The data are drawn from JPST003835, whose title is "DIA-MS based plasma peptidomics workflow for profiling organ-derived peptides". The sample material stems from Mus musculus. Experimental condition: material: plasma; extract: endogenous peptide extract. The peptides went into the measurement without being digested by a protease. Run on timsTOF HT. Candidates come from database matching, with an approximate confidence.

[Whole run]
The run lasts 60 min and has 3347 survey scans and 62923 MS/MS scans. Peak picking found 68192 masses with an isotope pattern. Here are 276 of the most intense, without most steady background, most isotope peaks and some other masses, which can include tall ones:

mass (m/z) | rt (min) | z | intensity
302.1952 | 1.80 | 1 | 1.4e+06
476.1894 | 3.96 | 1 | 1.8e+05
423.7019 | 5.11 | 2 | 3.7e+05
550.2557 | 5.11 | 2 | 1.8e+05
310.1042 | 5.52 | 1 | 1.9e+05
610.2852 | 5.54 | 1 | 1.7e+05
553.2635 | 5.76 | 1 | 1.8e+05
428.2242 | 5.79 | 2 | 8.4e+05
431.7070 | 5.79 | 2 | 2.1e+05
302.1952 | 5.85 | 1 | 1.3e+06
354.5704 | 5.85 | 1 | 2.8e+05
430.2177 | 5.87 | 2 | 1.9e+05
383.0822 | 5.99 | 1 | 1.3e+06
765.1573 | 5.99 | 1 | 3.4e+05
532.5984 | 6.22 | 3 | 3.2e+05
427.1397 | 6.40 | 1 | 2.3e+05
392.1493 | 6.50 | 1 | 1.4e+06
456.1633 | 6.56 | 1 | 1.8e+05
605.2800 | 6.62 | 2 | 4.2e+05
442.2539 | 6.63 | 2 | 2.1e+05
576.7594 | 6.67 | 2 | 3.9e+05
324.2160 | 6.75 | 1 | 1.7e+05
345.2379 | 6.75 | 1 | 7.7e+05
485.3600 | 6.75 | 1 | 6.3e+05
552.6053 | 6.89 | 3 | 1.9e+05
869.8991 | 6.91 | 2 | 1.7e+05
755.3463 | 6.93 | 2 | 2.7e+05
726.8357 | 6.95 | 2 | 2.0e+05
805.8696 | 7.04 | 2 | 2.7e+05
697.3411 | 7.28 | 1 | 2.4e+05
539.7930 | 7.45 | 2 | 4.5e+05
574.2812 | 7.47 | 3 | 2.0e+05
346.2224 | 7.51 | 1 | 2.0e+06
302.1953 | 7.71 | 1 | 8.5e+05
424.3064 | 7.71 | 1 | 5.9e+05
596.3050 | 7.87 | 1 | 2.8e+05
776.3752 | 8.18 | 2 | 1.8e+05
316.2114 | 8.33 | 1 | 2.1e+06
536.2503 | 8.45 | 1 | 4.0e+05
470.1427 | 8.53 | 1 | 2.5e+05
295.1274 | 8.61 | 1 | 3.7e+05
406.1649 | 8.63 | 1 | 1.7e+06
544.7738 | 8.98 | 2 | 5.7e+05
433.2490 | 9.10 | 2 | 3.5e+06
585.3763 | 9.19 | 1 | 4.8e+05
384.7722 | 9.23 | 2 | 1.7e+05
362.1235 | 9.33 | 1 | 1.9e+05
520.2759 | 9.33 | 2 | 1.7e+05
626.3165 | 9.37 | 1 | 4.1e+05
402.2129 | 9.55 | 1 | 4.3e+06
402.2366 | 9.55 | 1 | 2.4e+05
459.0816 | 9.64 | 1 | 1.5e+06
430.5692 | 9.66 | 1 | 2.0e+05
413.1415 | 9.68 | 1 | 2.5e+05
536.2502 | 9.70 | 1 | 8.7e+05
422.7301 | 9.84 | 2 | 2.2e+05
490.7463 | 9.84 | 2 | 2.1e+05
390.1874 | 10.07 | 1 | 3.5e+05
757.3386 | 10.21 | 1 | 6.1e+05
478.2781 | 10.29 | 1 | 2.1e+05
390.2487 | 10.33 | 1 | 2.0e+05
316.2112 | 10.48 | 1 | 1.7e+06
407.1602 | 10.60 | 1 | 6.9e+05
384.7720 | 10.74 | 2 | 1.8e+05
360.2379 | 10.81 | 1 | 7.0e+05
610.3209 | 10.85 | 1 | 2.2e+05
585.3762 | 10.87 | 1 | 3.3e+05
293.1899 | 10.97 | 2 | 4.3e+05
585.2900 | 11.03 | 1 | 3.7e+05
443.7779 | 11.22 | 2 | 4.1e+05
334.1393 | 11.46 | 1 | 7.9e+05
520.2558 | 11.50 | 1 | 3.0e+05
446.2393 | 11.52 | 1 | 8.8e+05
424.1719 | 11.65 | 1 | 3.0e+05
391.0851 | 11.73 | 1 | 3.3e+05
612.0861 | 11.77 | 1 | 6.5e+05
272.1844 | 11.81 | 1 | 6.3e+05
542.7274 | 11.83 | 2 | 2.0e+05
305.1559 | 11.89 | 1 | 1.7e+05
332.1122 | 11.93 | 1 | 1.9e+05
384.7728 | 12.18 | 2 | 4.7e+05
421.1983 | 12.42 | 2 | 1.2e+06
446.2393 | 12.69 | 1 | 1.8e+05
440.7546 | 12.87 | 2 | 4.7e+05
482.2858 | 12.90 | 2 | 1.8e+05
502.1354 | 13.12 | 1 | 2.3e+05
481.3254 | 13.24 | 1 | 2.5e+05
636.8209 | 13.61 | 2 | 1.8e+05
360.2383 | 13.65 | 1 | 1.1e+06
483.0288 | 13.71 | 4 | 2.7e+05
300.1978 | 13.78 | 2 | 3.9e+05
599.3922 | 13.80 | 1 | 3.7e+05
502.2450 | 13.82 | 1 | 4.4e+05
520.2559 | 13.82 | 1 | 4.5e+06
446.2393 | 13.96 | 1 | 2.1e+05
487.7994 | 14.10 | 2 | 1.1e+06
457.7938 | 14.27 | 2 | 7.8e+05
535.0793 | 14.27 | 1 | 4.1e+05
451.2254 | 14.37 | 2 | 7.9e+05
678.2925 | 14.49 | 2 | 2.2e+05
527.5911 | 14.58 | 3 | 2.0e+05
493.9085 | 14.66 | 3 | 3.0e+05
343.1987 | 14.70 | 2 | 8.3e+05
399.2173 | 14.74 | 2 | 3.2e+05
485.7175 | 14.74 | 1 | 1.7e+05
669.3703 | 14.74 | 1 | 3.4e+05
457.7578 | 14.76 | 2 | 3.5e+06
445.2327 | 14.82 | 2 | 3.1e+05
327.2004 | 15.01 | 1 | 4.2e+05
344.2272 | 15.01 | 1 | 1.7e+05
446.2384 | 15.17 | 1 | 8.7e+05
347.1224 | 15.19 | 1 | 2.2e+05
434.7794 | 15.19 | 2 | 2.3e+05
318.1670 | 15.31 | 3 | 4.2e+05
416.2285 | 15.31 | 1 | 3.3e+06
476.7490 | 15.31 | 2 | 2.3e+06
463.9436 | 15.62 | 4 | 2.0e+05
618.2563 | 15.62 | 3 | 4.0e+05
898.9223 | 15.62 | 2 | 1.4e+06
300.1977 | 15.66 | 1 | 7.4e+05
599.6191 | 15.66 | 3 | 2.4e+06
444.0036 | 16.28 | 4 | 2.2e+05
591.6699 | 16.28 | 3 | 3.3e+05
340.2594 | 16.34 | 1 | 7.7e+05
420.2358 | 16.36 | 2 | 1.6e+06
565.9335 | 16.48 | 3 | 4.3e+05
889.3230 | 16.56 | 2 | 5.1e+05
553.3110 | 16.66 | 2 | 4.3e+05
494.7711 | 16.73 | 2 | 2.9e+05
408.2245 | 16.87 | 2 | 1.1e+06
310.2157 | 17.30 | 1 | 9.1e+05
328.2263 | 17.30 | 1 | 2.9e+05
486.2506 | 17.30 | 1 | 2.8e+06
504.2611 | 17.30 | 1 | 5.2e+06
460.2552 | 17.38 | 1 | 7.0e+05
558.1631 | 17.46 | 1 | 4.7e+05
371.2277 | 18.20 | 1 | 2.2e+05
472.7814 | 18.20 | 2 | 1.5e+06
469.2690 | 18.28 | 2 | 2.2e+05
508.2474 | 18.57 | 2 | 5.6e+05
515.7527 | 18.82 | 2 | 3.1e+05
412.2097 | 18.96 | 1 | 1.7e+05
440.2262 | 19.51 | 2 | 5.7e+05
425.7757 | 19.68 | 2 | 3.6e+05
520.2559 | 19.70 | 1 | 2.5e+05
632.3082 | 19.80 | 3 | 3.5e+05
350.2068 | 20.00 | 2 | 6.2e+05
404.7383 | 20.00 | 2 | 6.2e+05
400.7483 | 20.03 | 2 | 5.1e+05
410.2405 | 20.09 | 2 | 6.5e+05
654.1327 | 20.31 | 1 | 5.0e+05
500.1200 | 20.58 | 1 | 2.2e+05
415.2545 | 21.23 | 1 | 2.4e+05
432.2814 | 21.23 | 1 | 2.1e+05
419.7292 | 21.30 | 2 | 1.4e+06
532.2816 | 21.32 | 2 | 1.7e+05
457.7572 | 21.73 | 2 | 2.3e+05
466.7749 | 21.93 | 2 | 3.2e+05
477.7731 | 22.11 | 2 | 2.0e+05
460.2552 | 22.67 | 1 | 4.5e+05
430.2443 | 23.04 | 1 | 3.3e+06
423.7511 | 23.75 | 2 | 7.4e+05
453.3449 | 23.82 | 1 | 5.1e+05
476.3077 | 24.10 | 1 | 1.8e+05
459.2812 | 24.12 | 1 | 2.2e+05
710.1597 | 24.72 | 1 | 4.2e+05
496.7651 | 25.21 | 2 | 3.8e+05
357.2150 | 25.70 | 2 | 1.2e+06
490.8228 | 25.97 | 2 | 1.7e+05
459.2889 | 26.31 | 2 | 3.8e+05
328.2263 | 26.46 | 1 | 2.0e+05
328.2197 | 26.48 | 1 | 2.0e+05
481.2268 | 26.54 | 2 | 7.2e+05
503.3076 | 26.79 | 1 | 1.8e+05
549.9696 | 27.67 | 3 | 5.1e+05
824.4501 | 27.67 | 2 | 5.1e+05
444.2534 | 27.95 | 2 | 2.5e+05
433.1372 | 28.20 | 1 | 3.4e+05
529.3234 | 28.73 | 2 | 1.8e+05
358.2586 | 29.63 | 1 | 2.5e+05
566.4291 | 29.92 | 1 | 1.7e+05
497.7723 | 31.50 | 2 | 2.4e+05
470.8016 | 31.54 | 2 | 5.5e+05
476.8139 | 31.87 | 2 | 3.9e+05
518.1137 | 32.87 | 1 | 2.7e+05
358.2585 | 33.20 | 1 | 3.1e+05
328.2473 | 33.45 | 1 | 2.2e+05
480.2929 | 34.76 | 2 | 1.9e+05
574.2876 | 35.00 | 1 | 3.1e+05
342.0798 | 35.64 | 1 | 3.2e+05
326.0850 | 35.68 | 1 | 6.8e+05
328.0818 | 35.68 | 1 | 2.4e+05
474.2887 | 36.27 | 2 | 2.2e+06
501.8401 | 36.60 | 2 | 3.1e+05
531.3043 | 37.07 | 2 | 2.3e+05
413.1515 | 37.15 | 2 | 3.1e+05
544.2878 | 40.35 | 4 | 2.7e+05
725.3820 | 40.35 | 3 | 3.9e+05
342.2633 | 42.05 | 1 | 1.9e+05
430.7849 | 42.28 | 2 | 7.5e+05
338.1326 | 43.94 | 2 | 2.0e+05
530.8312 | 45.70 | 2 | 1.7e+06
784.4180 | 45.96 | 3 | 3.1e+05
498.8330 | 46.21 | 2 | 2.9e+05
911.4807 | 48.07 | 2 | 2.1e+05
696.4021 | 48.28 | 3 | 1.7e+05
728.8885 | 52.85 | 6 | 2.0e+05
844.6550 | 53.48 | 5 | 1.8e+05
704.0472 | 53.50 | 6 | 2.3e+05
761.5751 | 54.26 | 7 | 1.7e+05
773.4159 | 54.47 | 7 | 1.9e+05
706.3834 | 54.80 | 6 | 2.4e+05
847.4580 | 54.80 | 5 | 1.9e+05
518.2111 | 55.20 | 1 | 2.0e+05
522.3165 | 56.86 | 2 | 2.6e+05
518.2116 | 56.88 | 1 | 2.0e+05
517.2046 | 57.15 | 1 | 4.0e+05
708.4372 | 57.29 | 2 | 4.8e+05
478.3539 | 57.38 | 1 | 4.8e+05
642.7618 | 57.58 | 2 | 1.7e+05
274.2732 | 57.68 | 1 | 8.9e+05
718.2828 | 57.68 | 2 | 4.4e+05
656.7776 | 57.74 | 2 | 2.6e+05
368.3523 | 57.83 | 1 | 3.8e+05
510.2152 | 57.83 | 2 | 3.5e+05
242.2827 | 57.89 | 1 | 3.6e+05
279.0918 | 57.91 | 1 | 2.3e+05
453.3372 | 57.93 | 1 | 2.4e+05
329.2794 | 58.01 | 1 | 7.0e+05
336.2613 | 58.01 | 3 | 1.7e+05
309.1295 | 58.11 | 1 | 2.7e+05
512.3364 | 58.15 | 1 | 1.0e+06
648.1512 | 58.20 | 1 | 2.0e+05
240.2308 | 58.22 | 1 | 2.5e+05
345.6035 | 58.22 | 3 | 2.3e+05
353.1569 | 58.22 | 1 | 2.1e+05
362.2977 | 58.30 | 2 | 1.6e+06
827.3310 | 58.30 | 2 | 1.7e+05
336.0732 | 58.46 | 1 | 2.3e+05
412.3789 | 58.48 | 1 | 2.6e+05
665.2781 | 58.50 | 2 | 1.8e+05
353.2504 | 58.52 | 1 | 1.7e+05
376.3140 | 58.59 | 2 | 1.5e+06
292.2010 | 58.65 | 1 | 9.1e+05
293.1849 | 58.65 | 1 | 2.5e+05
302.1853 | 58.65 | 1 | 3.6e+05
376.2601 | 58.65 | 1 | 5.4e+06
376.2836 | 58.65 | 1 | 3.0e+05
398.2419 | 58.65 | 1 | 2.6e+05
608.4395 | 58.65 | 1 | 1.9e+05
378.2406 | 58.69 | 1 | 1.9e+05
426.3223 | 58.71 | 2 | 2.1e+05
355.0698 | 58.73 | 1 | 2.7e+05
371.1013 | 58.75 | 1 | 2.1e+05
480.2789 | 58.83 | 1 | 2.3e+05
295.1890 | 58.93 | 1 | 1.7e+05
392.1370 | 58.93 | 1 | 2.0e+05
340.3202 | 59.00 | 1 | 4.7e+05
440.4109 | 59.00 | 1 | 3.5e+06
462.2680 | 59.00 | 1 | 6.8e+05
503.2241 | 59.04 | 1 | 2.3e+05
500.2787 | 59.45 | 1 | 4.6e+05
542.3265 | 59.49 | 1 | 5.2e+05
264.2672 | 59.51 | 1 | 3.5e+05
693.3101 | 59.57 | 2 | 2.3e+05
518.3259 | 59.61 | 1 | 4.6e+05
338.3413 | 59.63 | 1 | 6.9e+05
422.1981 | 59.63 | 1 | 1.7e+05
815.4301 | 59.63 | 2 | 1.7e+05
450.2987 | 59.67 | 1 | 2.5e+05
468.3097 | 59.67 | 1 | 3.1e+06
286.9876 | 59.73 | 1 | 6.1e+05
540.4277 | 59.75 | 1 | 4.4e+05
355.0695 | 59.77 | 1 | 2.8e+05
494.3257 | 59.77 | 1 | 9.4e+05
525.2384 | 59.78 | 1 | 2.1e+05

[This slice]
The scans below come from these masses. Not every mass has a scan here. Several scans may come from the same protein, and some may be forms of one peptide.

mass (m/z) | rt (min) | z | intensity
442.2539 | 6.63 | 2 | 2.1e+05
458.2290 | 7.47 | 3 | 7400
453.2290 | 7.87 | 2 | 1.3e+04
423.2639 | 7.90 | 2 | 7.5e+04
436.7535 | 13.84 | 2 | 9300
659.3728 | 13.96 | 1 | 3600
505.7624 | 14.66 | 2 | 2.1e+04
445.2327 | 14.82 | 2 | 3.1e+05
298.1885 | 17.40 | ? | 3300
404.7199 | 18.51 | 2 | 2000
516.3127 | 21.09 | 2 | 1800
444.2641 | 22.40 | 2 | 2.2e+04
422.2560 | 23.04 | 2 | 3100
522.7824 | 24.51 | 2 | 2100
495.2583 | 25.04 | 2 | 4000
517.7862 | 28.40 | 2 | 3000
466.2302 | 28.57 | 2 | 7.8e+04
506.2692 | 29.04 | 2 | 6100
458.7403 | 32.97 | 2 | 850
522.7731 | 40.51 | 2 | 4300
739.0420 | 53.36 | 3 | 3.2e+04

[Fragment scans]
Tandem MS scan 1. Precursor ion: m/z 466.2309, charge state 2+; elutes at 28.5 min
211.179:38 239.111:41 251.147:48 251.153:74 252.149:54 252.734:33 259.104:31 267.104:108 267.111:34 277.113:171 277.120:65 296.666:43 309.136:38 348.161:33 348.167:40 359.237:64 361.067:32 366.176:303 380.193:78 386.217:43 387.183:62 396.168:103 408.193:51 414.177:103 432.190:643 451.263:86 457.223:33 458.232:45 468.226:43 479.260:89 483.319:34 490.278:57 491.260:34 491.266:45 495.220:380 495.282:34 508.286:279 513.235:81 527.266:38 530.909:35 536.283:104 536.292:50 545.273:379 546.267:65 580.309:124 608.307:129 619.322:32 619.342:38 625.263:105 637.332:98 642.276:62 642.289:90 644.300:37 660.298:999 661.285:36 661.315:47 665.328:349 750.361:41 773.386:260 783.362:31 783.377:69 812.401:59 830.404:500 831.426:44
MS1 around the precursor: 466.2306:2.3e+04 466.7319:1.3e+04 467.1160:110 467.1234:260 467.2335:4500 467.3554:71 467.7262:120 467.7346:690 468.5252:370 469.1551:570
Putative peptide: TGIDLHEF - 99%
Protein: R3H domain-containing protein 2 (R3hdm2, Q80TM6)
What each peak is: 251.153: internal LH | 267.111: internal HE | 277.120: y2-H2O | 366.176: internal DLH | 380.193: internal LHE | 387.183: b4 | 414.177: y3-H2O | 432.190: y3 | 457.223: precursor-H2O(2+) | 479.260: internal IDLH | 495.220: internal DLHE | 527.266: y4-H2O | 545.273: y4 | 619.322: b6-H2O | 637.332: b6 | 642.289: y5-H2O | 660.298: y5 | 773.386: y6 | 812.401: y7-H2O | 830.404: y7

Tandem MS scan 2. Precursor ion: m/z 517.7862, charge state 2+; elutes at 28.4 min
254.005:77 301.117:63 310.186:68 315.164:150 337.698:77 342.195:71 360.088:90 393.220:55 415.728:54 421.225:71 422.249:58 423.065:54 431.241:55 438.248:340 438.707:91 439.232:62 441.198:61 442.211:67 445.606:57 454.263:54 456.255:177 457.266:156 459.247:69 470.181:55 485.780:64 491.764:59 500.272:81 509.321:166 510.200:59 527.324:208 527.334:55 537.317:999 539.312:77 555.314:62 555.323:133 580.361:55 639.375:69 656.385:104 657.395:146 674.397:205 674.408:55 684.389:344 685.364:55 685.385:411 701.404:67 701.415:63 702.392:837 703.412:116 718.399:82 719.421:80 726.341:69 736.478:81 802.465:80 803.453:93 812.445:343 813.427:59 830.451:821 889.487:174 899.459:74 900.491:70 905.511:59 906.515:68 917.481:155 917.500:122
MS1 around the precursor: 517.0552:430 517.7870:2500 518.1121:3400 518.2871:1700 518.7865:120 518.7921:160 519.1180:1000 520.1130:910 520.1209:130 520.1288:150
Putative peptide: EGLRVFQSV - 99%
Protein: Ras GTPase-activating protein 3 (Rasa3, Q60790)
What each peak is: 315.164: y3-H2O | 415.728: b7(2+) | 438.248: b4-H2O | 439.232: b4-NH3 | 456.255: b4 | 459.247: b8(2+) | 537.317: b5-H2O | 555.323: b5 | 674.397: a6 | 685.364: b6-NH3 | 702.392: b6 | 812.445: b7-H2O | 813.427: b7-NH3 | 830.451: b7 | 889.487: a8 | 905.511: y8 | 917.481: b8

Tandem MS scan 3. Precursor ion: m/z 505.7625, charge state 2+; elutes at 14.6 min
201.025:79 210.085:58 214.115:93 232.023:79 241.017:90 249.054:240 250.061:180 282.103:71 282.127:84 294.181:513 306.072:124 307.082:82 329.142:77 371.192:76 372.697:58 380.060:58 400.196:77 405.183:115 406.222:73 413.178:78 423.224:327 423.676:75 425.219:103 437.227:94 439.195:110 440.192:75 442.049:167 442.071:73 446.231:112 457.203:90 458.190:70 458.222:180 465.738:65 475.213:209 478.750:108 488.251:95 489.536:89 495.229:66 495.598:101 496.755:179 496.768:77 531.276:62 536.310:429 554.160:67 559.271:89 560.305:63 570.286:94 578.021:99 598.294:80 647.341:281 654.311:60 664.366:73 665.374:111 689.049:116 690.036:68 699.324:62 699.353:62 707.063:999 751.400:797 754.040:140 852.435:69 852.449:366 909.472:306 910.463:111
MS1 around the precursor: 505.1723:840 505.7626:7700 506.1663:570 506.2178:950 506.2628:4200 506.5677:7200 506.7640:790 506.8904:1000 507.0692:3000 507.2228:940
Putative peptide: TGTSQIEKF - 99%
Protein: Nuclear receptor subfamily 2 group C member 2 (Nr2c2, P49117)
What each peak is: 294.181: y2 | 329.142: b4-H2O | 371.192: internal QIE | 423.224: y3 | 446.231: y8-H2O(2+) | 457.203: b5-H2O | 458.190: b5-NH3 | 458.222: internal SQIE | 475.213: b5 | 496.755: precursor-H2O(2+) | 536.310: y4 | 570.286: b6-H2O | 647.341: y5-NH3 | 664.366: y5 | 699.324: b7-H2O | 751.400: y6 | 852.449: y7 | 909.472: y8

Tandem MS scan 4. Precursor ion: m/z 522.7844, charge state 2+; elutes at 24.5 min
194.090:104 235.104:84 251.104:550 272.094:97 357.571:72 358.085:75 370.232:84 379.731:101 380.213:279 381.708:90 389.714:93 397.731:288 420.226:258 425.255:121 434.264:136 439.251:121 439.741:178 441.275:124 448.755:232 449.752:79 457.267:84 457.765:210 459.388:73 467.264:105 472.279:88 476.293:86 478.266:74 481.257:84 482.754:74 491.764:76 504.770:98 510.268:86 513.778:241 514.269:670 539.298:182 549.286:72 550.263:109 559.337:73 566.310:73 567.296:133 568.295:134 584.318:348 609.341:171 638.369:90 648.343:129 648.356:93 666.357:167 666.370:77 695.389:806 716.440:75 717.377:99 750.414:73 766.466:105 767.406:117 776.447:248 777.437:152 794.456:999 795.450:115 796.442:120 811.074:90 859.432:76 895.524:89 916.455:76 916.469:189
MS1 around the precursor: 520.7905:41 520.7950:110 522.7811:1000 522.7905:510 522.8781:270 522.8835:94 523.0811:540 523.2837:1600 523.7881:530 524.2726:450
Putative peptide: KGSFFKVTM - 95%
Protein: RNA-binding protein FXR2 (Fxr2, Q9WVR4)
What each peak is: 251.104: y2 | 397.731: b7(2+) | 420.226: b4 | 439.251: b8-H2O(2+) | 439.741: b8-NH3(2+) | 478.266: y4 | 510.268: internal SFFK | 513.778: precursor-H2O(2+) | 514.269: precursor-NH3(2+) | 539.298: a5 | 549.286: b5-H2O | 550.263: b5-NH3 | 567.296: b5 | 695.389: b6 | 776.447: b7-H2O | 777.437: b7-NH3 | 794.456: b7 | 859.432: y7 | 916.455: y8

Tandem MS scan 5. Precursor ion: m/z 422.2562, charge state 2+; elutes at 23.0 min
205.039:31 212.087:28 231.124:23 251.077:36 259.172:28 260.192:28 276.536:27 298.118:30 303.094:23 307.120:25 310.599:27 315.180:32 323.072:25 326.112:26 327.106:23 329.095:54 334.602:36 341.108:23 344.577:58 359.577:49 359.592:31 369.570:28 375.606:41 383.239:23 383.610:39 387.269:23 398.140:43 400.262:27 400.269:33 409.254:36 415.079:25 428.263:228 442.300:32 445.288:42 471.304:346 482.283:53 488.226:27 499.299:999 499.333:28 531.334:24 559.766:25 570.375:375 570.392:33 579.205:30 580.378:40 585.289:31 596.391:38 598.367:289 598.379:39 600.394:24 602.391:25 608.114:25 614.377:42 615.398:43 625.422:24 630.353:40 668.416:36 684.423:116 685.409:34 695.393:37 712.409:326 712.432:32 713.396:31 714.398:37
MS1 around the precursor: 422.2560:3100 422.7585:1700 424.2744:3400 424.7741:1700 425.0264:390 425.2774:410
Putative peptide: RGTLAVNI - 75%; else something else - 25%
Protein: Testis-expressed protein 2 (Tex2, Q6ZPJ0), if the peptide is right
What each peak is: 315.180: b3 | 400.269: a4 | 428.263: b4 | 471.304: a5 | 499.299: b5 | 570.375: a6 | 598.367: b6 | 695.393: b7-NH3 | 712.409: b7

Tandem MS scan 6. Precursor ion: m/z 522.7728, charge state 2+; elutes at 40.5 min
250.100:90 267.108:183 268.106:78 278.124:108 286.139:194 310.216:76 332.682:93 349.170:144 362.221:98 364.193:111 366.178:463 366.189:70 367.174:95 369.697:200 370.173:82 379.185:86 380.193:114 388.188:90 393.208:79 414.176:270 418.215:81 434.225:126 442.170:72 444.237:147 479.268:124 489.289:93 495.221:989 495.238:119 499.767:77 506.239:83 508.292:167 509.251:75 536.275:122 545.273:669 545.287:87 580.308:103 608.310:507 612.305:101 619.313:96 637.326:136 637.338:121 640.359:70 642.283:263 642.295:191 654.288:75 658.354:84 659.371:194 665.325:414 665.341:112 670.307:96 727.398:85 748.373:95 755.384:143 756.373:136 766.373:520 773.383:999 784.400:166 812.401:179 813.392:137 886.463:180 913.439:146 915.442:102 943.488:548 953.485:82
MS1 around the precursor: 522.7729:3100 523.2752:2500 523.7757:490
Relative to scan 1, this peptide measures about 113.08 Da heavier. The peaks in common include scan 1's b6. Shifted by that mass: that scan's y3 to 545.273 (y4 here), y4 to 658.354 (y5 here), y5 to 773.383 (y6 here), y6 to 886.463 (y7 here), y7 to 943.488 (y8 here).
Putative peptide: TGIDLHEFL - 99%
Protein: R3H domain-containing protein 2 (R3hdm2, Q80TM6)
What each peak is: 286.139: internal GID | 366.178: internal DLH | 380.193: internal LHE | 414.176: internal HEF | 495.221: internal DLHE | 545.273: y4 | 619.313: b6-H2O | 637.326: b6 | 658.354: y5 | 766.373: b7 | 773.383: y6 | 886.463: y7 | 913.439: b8 | 943.488: y8

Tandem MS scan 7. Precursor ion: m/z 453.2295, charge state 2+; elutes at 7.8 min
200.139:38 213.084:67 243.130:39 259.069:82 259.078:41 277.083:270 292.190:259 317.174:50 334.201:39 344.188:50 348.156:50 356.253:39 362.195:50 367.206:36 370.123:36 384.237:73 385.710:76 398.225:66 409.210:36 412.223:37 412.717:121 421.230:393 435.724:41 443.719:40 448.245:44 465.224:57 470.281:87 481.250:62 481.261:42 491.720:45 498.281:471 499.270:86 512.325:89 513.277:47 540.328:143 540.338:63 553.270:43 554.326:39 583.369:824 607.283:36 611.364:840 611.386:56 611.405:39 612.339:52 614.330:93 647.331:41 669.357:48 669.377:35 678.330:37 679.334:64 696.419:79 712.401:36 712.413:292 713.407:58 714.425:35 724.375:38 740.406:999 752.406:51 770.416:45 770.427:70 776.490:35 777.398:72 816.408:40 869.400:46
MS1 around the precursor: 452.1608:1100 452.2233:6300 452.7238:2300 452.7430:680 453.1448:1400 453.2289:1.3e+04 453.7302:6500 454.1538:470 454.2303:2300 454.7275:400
Putative peptide: AGVRNIEM(ox) - 99%
Protein: Uridine phosphorylase 2 (Upp2, Q8CGR7) (or a close relative)
What each peak is: 200.139: a3 | 277.083: y2-H2O | 362.195: b7-NH3(2+) | 367.206: b4-NH3 | 384.237: b4 | 421.230: precursor-CH4SO(2+) | 481.250: b5-NH3 | 498.281: b5 | 513.277: internal RNIE | 583.369: a6 | 611.364: b6 | 614.330: y5-CH4SO | 678.330: y5 | 712.413: a7 | 740.406: b7 | 770.416: y7-CH4SO | 777.398: y6 | 816.408: y7-H2O

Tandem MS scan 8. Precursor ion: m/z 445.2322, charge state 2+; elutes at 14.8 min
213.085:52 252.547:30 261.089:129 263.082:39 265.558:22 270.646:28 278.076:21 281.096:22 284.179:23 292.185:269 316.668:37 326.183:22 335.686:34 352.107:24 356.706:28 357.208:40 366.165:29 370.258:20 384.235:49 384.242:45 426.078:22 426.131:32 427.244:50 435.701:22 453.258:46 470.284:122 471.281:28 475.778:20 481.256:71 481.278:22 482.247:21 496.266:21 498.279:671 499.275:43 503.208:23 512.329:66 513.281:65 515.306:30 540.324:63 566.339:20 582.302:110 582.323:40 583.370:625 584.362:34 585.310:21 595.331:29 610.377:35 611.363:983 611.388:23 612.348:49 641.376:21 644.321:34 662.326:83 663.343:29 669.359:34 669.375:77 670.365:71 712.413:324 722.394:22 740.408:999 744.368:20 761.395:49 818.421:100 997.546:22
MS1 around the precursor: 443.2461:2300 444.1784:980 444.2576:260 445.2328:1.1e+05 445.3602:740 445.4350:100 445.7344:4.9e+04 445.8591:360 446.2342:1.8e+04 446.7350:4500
Relative to scan 7, the neutral mass is about 15.99 Da lighter. The peaks in common include that scan's b4, b5, b6 and b7. Shifted by that mass: that scan's y5 to 662.326, y6 to 761.395.
Putative peptide: AGVRNIEM - 99%
Protein: Uridine phosphorylase 2 (Upp2, Q8CGR7) (or a close relative)
What each peak is: 261.089: y2-H2O | 384.235: b4 | 427.244: internal GVRN | 470.284: a5 | 481.256: b5-NH3 | 498.279: b5 | 513.281: internal RNIE | 583.370: a6 | 611.363: b6 | 644.321: y5-H2O | 662.326: y5 | 712.413: a7 | 722.394: b7-H2O | 740.408: b7 | 744.368: y6-NH3 | 761.395: y6 | 818.421: y7

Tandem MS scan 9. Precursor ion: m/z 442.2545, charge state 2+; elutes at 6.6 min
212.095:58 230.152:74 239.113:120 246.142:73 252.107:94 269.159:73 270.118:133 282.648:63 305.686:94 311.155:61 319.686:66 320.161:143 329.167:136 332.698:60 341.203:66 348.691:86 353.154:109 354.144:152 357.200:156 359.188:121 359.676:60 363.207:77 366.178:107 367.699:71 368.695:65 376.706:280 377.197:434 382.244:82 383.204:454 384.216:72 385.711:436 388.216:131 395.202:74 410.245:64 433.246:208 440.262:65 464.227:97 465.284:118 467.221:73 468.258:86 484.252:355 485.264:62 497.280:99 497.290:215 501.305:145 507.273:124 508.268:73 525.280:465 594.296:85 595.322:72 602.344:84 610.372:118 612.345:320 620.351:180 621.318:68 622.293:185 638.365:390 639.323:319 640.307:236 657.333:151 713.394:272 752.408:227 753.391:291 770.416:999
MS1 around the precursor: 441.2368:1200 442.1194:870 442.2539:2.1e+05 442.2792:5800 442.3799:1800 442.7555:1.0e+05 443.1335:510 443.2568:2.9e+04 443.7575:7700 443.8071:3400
Putative peptide: LGTKTHNL - 99%
Protein: Uridine phosphorylase 2 (Upp2, Q8CGR7)
What each peak is: 230.152: internal TK | 239.113: internal TH | 246.142: y2 | 252.107: internal HN | 319.686: b6(2+) | 348.691: y6-NH3(2+) | 353.154: internal THN | 357.200: y6(2+) | 366.178: y3-NH3 | 367.699: b7-H2O(2+) | 376.706: b7(2+) | 377.197: y7-NH3(2+) | 382.244: b4-H2O | 383.204: y3 | 385.711: y7(2+) | 433.246: precursor-H2O(2+) | 467.221: y4-NH3 | 468.258: internal TKTH | 484.252: y4 | 501.305: b5 | 595.322: y5-NH3 | 612.345: y5 | 620.351: b6-H2O | 638.365: b6 | 713.394: y6 | 752.408: b7 | 753.391: y7-NH3 | 770.416: y7

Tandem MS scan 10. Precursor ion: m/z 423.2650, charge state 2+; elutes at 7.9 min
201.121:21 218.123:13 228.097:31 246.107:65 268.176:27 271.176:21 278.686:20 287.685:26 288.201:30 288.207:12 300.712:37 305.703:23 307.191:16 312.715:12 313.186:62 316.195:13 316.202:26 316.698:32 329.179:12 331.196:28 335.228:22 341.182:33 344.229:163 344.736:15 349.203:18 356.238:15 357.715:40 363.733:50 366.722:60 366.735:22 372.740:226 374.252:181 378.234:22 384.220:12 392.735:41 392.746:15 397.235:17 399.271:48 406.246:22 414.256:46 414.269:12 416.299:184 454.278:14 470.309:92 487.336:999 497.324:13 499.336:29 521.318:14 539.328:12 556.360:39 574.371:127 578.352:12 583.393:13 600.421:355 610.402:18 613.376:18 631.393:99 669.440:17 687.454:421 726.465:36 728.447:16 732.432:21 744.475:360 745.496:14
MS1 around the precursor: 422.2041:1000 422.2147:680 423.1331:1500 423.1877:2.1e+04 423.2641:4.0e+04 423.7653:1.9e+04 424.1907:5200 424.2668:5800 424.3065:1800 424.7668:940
Putative peptide: TGSIAKRL - 99%
Protein: Fructose-bisphosphate aldolase A (Aldoa, P05064)
What each peak is: 228.097: b3-H2O | 246.107: b3 | 271.176: y2-NH3 | 288.201: y2 | 300.712: y5(2+) | 329.179: internal GSIA | 335.228: y6-H2O(2+) | 341.182: b4-H2O | 344.229: y6(2+) | 349.203: b7-NH3(2+) | 356.238: internal AKR | 357.715: b7(2+) | 363.733: y7-H2O(2+) | 372.740: y7(2+) | 399.271: y3-NH3 | 414.256: precursor-H2O(2+) | 416.299: y3 | 470.309: y4-NH3 | 487.336: y4 | 583.393: y5-NH3 | 600.421: y5 | 669.440: y6-H2O | 687.454: y6 | 726.465: y7-H2O | 744.475: y7

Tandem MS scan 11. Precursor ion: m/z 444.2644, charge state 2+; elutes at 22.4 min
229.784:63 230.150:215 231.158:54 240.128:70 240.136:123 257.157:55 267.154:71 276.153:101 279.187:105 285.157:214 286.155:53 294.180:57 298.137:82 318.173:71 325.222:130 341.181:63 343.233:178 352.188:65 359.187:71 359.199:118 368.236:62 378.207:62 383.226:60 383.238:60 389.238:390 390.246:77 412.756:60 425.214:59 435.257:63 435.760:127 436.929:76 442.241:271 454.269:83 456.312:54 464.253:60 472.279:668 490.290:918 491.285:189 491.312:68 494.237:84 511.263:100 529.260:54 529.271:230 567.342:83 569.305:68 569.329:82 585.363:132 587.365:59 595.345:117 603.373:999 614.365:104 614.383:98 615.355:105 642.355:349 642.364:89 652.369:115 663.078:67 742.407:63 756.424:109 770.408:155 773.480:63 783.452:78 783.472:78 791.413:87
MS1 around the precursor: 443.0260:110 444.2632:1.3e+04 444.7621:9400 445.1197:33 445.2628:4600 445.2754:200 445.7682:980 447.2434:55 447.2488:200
Putative peptide: NGILTKEL - 99%
Protein: Phosphatidylinositol-3,5-bisphosphate 3-phosphatase MTMR6 (Mtmr6, Q8VE11)
What each peak is: 230.150: internal TK | 285.157: b3 | 325.222: internal LTK-H2O | 343.233: internal LTK | 389.238: y3 | 435.257: precursor-H2O(2+) | 472.279: y4-H2O | 490.290: y4 | 585.363: y5-H2O | 603.373: y5 | 756.424: b7 | 773.480: y7

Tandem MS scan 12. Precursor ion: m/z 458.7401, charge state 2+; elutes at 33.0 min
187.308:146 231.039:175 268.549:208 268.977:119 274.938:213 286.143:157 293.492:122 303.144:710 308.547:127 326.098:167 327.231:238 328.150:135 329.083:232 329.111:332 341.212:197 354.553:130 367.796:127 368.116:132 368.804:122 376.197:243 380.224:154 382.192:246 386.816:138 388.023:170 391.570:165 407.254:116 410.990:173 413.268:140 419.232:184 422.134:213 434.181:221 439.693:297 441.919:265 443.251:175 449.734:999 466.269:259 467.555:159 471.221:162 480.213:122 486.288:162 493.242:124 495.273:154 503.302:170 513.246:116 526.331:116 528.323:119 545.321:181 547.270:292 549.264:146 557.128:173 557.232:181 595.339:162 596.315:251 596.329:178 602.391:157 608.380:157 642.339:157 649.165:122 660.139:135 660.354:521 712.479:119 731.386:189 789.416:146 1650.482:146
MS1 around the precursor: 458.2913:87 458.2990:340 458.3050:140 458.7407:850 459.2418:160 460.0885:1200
Putative peptide: QGALLMHF - 99%
Protein: tRNA-specific adenosine deaminase 1 (Adat1, Q9JHI2)
What each peak is: 303.144: y2 | 376.197: b7(2+) | 382.192: internal LMH | 434.181: y3 | 449.734: precursor-H2O(2+) | 466.269: b5-NH3 | 495.273: internal LLMH | 547.270: y4 | 596.329: b6-H2O | 660.354: y5 | 731.386: y6

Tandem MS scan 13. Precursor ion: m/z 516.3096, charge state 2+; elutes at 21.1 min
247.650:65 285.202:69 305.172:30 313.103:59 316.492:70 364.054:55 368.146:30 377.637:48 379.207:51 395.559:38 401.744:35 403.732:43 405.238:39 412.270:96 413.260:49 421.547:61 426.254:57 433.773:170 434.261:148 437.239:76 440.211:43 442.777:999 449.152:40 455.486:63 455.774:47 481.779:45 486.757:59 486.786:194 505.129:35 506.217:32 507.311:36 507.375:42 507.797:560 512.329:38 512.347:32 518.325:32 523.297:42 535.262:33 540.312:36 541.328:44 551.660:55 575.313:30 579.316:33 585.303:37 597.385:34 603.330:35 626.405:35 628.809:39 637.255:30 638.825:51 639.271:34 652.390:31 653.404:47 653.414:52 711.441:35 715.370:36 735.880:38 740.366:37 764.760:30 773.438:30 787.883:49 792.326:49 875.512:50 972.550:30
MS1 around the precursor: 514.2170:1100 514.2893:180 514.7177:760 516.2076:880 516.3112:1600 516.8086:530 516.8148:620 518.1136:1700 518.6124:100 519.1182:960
Putative peptide: RGVVQLGRF - 90%
Protein: Complement component C9 (C9, P06683)
What each peak is: 285.202: a3 | 379.207: y3 | 412.270: b4 | 433.773: b8(2+) | 507.311: precursor-H2O(2+) | 507.797: precursor-NH3(2+) | 523.297: b5-NH3 | 603.330: y5-NH3 | 653.414: b6 | 875.512: y8

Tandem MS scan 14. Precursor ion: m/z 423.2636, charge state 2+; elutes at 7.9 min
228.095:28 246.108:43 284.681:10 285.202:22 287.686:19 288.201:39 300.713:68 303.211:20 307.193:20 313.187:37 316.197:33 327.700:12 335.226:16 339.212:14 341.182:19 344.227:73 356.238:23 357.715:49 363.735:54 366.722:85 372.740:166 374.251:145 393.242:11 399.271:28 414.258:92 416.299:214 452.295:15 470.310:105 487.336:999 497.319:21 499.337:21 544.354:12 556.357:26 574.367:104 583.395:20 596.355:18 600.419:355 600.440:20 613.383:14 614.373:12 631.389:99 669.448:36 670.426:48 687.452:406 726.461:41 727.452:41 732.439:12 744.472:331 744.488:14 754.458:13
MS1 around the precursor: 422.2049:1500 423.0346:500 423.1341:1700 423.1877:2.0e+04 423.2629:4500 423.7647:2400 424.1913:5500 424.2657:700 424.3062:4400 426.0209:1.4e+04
Same precursor as scan 10 and at about the same time. Shared peaks include scan 10's y3, y4, y5, y5(2+), y6, y6(2+), y7 and y7(2+).
Putative peptide: TGSIAKRL - 99%
Protein: Fructose-bisphosphate aldolase A (Aldoa, P05064)
What each peak is: 228.095: b3-H2O | 246.108: b3 | 285.202: internal KR | 288.201: y2 | 300.713: y5(2+) | 335.226: y6-H2O(2+) | 341.182: b4-H2O | 344.227: y6(2+) | 356.238: internal AKR | 357.715: b7(2+) | 363.735: y7-H2O(2+) | 372.740: y7(2+) | 399.271: y3-NH3 | 414.258: precursor-H2O(2+) | 416.299: y3 | 470.310: y4-NH3 | 487.336: y4 | 583.395: y5-NH3 | 600.419: y5 | 669.448: y6-H2O | 670.426: y6-NH3 | 687.452: y6 | 726.461: y7-H2O | 727.452: y7-NH3 | 744.472: y7

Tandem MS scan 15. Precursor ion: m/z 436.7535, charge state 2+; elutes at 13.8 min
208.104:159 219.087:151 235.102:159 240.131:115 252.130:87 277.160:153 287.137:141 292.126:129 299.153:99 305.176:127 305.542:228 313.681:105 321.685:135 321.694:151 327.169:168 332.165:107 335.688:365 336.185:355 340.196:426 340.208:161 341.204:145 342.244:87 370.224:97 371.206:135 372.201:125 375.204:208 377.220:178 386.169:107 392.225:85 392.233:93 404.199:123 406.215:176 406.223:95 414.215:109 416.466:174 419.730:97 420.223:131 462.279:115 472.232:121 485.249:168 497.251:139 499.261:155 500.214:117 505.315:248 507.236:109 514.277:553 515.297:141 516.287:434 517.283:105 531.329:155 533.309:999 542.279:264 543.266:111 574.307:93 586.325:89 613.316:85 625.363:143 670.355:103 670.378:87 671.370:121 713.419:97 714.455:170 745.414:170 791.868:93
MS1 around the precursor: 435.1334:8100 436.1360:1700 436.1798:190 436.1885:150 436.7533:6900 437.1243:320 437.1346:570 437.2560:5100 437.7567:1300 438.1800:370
Putative peptide: KGAYIHAL - 85%; else something else - 15%
Protein: Protein FRG1 (Frg1, P97376)
What each peak is: 240.131: b3-NH3 | 327.169: b6-NH3(2+) | 335.688: b6(2+) | 340.196: y3 | 371.206: b7(2+) | 414.215: internal YIH | 420.223: b4 | 485.249: internal AYIH | 505.315: a5 | 515.297: b5-H2O | 516.287: b5-NH3 | 533.309: b5 | 670.378: b6

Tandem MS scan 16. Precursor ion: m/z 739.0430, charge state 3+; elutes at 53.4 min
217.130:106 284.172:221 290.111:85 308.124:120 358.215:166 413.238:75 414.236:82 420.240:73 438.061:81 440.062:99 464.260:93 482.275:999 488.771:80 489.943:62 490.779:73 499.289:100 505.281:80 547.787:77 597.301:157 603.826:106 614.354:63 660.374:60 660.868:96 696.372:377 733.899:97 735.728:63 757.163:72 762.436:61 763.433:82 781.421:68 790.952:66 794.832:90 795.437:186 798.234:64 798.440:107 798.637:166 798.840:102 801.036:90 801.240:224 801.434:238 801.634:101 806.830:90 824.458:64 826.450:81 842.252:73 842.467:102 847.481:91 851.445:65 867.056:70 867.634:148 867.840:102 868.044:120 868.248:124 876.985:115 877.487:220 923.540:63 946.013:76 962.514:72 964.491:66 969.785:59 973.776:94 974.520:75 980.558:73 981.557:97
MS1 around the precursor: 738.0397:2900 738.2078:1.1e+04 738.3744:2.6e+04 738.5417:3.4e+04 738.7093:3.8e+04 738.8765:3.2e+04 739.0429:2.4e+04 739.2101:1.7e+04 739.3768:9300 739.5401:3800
Putative peptide: SIDPPKSVRSTRAAEDRGATT - 50%; else VLSLYASGRTTGIVM(ox)DSGDGVT - 15%; else something else - 35%
Protein: Predicted gene 45861 (Gm45861, A0A1B0GRY3), if the peptide is right
What each peak is (first sequence): 482.275: b9-NH3(2+) | 490.779: b9(2+) | 505.281: y5 | 696.372: y13(2+) | 733.899: b14(2+) | 798.440: b15(2+) | 824.458: b8 | 962.514: b18(2+) | 980.558: b9

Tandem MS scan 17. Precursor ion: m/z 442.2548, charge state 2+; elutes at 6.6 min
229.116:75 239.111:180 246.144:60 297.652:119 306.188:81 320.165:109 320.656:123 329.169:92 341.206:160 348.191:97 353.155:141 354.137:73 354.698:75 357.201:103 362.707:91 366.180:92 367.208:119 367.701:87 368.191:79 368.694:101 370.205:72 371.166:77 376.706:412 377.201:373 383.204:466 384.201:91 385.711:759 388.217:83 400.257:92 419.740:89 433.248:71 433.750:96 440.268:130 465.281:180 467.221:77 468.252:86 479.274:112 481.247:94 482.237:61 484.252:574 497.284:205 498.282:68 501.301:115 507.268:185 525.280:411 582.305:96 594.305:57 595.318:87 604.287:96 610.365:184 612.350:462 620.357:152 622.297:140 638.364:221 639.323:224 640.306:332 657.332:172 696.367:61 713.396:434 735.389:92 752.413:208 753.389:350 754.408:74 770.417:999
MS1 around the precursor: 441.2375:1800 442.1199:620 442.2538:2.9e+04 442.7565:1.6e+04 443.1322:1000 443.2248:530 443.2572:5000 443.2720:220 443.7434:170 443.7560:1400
The same precursor as scan 9 and at about the same time. The peaks in common include that scan's y2, y3, y4, y5, y6, y6(2+), y7 and y7(2+).
Putative peptide: LGTKTHNL - 99%
Protein: Uridine phosphorylase 2 (Upp2, Q8CGR7)
What each peak is: 229.116: y2-NH3 | 246.144: y2 | 353.155: internal THN | 357.201: y6(2+) | 366.180: y3-NH3 | 367.208: internal KTH | 367.701: b7-H2O(2+) | 368.191: b7-NH3(2+) | 376.706: b7(2+) | 377.201: y7-NH3(2+) | 383.204: y3 | 385.711: y7(2+) | 388.217: internal GTKT | 400.257: b4 | 433.248: precursor-H2O(2+) | 467.221: y4-NH3 | 484.252: y4 | 501.301: b5 | 595.318: y5-NH3 | 610.365: a6 | 612.350: y5 | 620.357: b6-H2O | 638.364: b6 | 696.367: y6-NH3 | 713.396: y6 | 752.413: b7 | 753.389: y7-NH3 | 770.417: y7

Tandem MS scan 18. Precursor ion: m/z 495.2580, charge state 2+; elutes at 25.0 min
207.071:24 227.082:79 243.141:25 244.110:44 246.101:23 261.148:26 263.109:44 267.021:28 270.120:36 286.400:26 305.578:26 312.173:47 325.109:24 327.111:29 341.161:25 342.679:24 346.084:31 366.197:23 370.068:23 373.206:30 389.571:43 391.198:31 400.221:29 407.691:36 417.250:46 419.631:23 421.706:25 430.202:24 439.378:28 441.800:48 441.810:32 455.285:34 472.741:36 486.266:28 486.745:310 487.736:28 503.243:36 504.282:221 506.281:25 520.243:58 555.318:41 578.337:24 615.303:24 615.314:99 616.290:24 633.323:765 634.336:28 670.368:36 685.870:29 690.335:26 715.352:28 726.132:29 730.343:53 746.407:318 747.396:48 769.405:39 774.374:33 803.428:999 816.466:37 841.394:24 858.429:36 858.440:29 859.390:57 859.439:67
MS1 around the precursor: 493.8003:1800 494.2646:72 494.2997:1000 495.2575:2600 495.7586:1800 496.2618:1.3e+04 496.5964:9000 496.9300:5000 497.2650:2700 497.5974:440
Putative peptide: WGIESREL - 99%
Protein: Caspase recruitment domain-containing protein 19 (Card19, Q9D1I2)
What each peak is: 244.110: b2 | 261.148: y2 | 400.221: y3-NH3 | 417.250: y3 | 486.266: y4-H2O | 486.745: precursor-NH3(2+) | 504.282: y4 | 615.314: y5-H2O | 616.290: y5-NH3 | 633.323: y5 | 746.407: y6 | 803.428: y7 | 841.394: b7-NH3 | 858.429: b7

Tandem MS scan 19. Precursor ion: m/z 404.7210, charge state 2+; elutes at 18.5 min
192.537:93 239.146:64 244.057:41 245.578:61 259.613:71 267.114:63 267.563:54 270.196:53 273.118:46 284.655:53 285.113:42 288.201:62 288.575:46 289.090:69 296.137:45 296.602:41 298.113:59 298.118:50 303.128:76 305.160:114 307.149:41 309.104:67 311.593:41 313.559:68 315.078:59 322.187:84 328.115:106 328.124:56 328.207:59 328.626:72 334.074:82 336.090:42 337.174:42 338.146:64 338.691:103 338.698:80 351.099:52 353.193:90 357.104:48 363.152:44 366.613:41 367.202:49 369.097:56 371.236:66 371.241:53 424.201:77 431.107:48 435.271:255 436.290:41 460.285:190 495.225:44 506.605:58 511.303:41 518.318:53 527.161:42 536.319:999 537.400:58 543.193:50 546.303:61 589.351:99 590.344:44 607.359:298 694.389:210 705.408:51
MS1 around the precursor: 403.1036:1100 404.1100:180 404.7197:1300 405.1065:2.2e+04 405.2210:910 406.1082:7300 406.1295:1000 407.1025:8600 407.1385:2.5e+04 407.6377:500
Putative peptide: GGSATIRF - 98%
Protein: Tether containing UBX domain for GLUT4 (Aspscr1, Q8VBT9)
What each peak is: 273.118: b4 | 305.160: y2-NH3 | 322.187: y2 | 338.691: y6-H2O(2+) | 367.202: y7-H2O(2+) | 371.241: internal TIR | 435.271: y3 | 536.319: y4 | 589.351: y5-H2O | 607.359: y5 | 694.389: y6

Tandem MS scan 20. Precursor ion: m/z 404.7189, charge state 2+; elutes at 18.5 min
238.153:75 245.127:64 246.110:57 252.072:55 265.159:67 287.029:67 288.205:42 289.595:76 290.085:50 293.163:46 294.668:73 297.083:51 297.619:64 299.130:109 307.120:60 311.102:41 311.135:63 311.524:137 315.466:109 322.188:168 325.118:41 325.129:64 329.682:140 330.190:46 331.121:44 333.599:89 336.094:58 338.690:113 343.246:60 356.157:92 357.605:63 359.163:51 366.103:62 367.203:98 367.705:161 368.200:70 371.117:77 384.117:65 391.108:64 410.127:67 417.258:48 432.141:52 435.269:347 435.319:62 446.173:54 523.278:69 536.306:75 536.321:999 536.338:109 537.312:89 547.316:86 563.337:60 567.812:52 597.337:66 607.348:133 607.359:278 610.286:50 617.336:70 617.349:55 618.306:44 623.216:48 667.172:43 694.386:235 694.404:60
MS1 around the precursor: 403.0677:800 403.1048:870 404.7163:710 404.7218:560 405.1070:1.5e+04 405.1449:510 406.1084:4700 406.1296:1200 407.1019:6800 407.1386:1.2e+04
The same precursor as scan 19 and at about the same time. Recurring here: scan 19's y2, y3, y4, y5 and y6.
Putative peptide: GGSATIRF - 98%
Protein: Tether containing UBX domain for GLUT4 (Aspscr1, Q8VBT9)
What each peak is: 322.188: y2 | 338.690: y6-H2O(2+) | 356.157: b5-H2O | 367.203: y7-H2O(2+) | 435.269: y3 | 536.321: y4 | 607.359: y5 | 694.386: y6

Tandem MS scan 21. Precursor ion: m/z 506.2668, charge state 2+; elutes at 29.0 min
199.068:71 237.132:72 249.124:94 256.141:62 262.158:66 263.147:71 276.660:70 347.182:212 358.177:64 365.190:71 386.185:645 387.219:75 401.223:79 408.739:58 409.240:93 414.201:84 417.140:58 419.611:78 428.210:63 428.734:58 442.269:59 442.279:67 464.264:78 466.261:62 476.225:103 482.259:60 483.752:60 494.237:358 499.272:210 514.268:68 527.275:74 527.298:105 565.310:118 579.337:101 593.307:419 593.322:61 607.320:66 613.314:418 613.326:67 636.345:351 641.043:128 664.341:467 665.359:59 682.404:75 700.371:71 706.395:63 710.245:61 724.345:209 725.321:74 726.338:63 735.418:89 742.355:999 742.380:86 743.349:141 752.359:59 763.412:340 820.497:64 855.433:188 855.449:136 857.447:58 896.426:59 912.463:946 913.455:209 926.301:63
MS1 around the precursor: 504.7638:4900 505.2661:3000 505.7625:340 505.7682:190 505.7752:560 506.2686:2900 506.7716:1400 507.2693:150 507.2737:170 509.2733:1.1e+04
Putative peptide: VGIENIHVM - 99%
Protein: Phosphatidylinositol-3,5-bisphosphate 3-phosphatase MTMR6 (Mtmr6, Q8VE11)
What each peak is: 249.124: y2 | 386.185: y3 | 414.201: internal GIEN | 464.264: internal NIHV | 494.237: internal ENIH | 499.272: y4 | 613.314: y5 | 724.345: y6-H2O | 725.321: y6-NH3 | 735.418: a7 | 742.355: y6 | 763.412: b7 | 855.433: y7 | 912.463: y8

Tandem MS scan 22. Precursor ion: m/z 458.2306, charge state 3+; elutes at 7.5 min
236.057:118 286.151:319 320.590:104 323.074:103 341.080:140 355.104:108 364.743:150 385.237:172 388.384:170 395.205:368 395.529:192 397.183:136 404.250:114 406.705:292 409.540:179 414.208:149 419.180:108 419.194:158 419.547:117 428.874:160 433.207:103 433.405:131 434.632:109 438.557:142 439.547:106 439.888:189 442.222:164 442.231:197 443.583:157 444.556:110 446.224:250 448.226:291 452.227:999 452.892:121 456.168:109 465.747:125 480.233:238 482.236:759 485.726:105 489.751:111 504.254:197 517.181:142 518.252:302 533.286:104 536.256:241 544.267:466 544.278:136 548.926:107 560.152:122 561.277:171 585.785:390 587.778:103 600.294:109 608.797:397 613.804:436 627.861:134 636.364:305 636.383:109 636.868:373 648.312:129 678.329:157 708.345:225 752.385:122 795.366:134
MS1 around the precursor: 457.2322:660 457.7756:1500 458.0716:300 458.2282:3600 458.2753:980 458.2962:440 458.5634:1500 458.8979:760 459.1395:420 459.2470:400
Putative peptide: (ac)-SRQFSSRSGYR - 95%
Protein: Keratin, type II cytoskeletal 1 (KRT1, P04264, Homo sapiens) (or a close relative), a common contaminant
What each peak is: 286.151: b2 | 395.205: y3 | 397.183: b3-NH3 | 406.705: y7(2+) | 414.208: b3 | 446.224: b7(2+) | 452.227: precursor-H2O(3+) | 480.233: y8(2+) | 482.236: y4 | 518.252: b9(2+) | 533.286: a4 | 544.267: y9(2+) | 561.277: b4 | 613.804: y10-NH3(2+) | 648.312: b5 | 708.345: y6-NH3 | 795.366: y7-NH3

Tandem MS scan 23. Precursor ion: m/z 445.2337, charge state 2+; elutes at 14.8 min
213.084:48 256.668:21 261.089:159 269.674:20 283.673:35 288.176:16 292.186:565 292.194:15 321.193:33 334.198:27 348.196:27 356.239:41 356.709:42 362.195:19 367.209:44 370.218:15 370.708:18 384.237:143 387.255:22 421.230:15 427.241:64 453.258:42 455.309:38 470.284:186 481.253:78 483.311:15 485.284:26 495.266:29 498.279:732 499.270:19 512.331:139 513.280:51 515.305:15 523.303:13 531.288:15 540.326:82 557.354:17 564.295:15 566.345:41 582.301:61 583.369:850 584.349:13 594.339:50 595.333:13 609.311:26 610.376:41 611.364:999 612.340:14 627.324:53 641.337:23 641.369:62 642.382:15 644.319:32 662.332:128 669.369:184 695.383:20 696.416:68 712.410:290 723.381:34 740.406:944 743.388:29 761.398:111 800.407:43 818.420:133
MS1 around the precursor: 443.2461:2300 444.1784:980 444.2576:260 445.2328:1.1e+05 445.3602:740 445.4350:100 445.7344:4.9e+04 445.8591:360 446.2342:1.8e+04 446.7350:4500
Same precursor as scan 8 and at about the same time. The peaks in common include scan 8's b4, b5, b6, b7, y5, y6 and y7.
Putative peptide: AGVRNIEM - 99%
Protein: Uridine phosphorylase 2 (Upp2, Q8CGR7) (or a close relative)
What each peak is: 261.089: y2-H2O | 356.239: a4 | 362.195: b7-NH3(2+) | 367.209: b4-NH3 | 370.218: internal VRN | 370.708: b7(2+) | 384.237: b4 | 427.241: internal GVRN | 470.284: a5 | 481.253: b5-NH3 | 498.279: b5 | 513.280: internal RNIE | 583.369: a6 | 594.339: b6-NH3 | 611.364: b6 | 644.319: y5-H2O | 662.332: y5 | 712.410: a7 | 723.381: b7-NH3 | 740.406: b7 | 743.388: y6-H2O | 761.398: y6 | 800.407: y7-H2O | 818.420: y7

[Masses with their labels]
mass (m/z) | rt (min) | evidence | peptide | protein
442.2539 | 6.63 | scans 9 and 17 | LGTKTHNL | Upp2
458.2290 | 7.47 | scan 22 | (ac)-SRQFSSRSGYR | KRT1 of Homo sapiens (or a close relative), a contaminant
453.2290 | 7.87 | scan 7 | AGVRNIEM(ox) | Upp2 (or a close relative)
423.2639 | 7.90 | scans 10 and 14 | TGSIAKRL | Aldoa
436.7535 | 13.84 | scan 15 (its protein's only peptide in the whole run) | KGAYIHAL | Frg1 (rests on one peptide)
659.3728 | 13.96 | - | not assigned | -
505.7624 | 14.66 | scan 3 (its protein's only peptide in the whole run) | TGTSQIEKF | Nr2c2 (rests on one peptide)
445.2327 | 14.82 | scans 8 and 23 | AGVRNIEM | Upp2 (or a close relative)
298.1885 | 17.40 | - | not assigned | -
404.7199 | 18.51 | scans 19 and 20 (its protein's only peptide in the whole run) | GGSATIRF | Aspscr1 (rests on one peptide)
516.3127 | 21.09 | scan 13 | RGVVQLGRF | C9
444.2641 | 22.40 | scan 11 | NGILTKEL | Mtmr6
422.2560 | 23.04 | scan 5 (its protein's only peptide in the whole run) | RGTLAVNI (uncertain) | Tex2, if the peptide is right (rests on one peptide)
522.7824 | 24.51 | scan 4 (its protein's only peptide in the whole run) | KGSFFKVTM | Fxr2 (rests on one peptide)
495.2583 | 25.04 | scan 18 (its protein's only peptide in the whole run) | WGIESREL | Card19 (rests on one peptide)
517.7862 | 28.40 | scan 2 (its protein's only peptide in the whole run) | EGLRVFQSV | Rasa3 (rests on one peptide)
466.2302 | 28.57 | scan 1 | TGIDLHEF | R3hdm2
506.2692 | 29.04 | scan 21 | VGIENIHVM | Mtmr6
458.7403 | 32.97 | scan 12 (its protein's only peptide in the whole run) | QGALLMHF | Adat1 (rests on one peptide)
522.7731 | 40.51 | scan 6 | TGIDLHEFL | R3hdm2
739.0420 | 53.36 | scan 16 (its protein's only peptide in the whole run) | SIDPPKSVRSTRAAEDRGATT (only a guess) | Predicted gene 45861 (A0A1B0GRY3), if the peptide is right (rests on one peptide)

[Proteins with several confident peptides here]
- Scans 1 and 6: 2 peptides of R3H domain-containing protein 2 (R3hdm2, Q80TM6). These scans cover residues 150-158 of its 1044 residues.
- Scans 7, 8, 9, 17 and 23: 2 peptides of Uridine phosphorylase 2 (Upp2, Q8CGR7). These scans cover residues 45-52 and 248-255 of its 320 residues. 1 of the peptides could also come from a close relative.
- Scans 11 and 21: 2 peptides of Phosphatidylinositol-3,5-bisphosphate 3-phosphatase MTMR6 (Mtmr6, Q8VE11). These scans cover residues 269-277 and 542-549 of its 617 residues.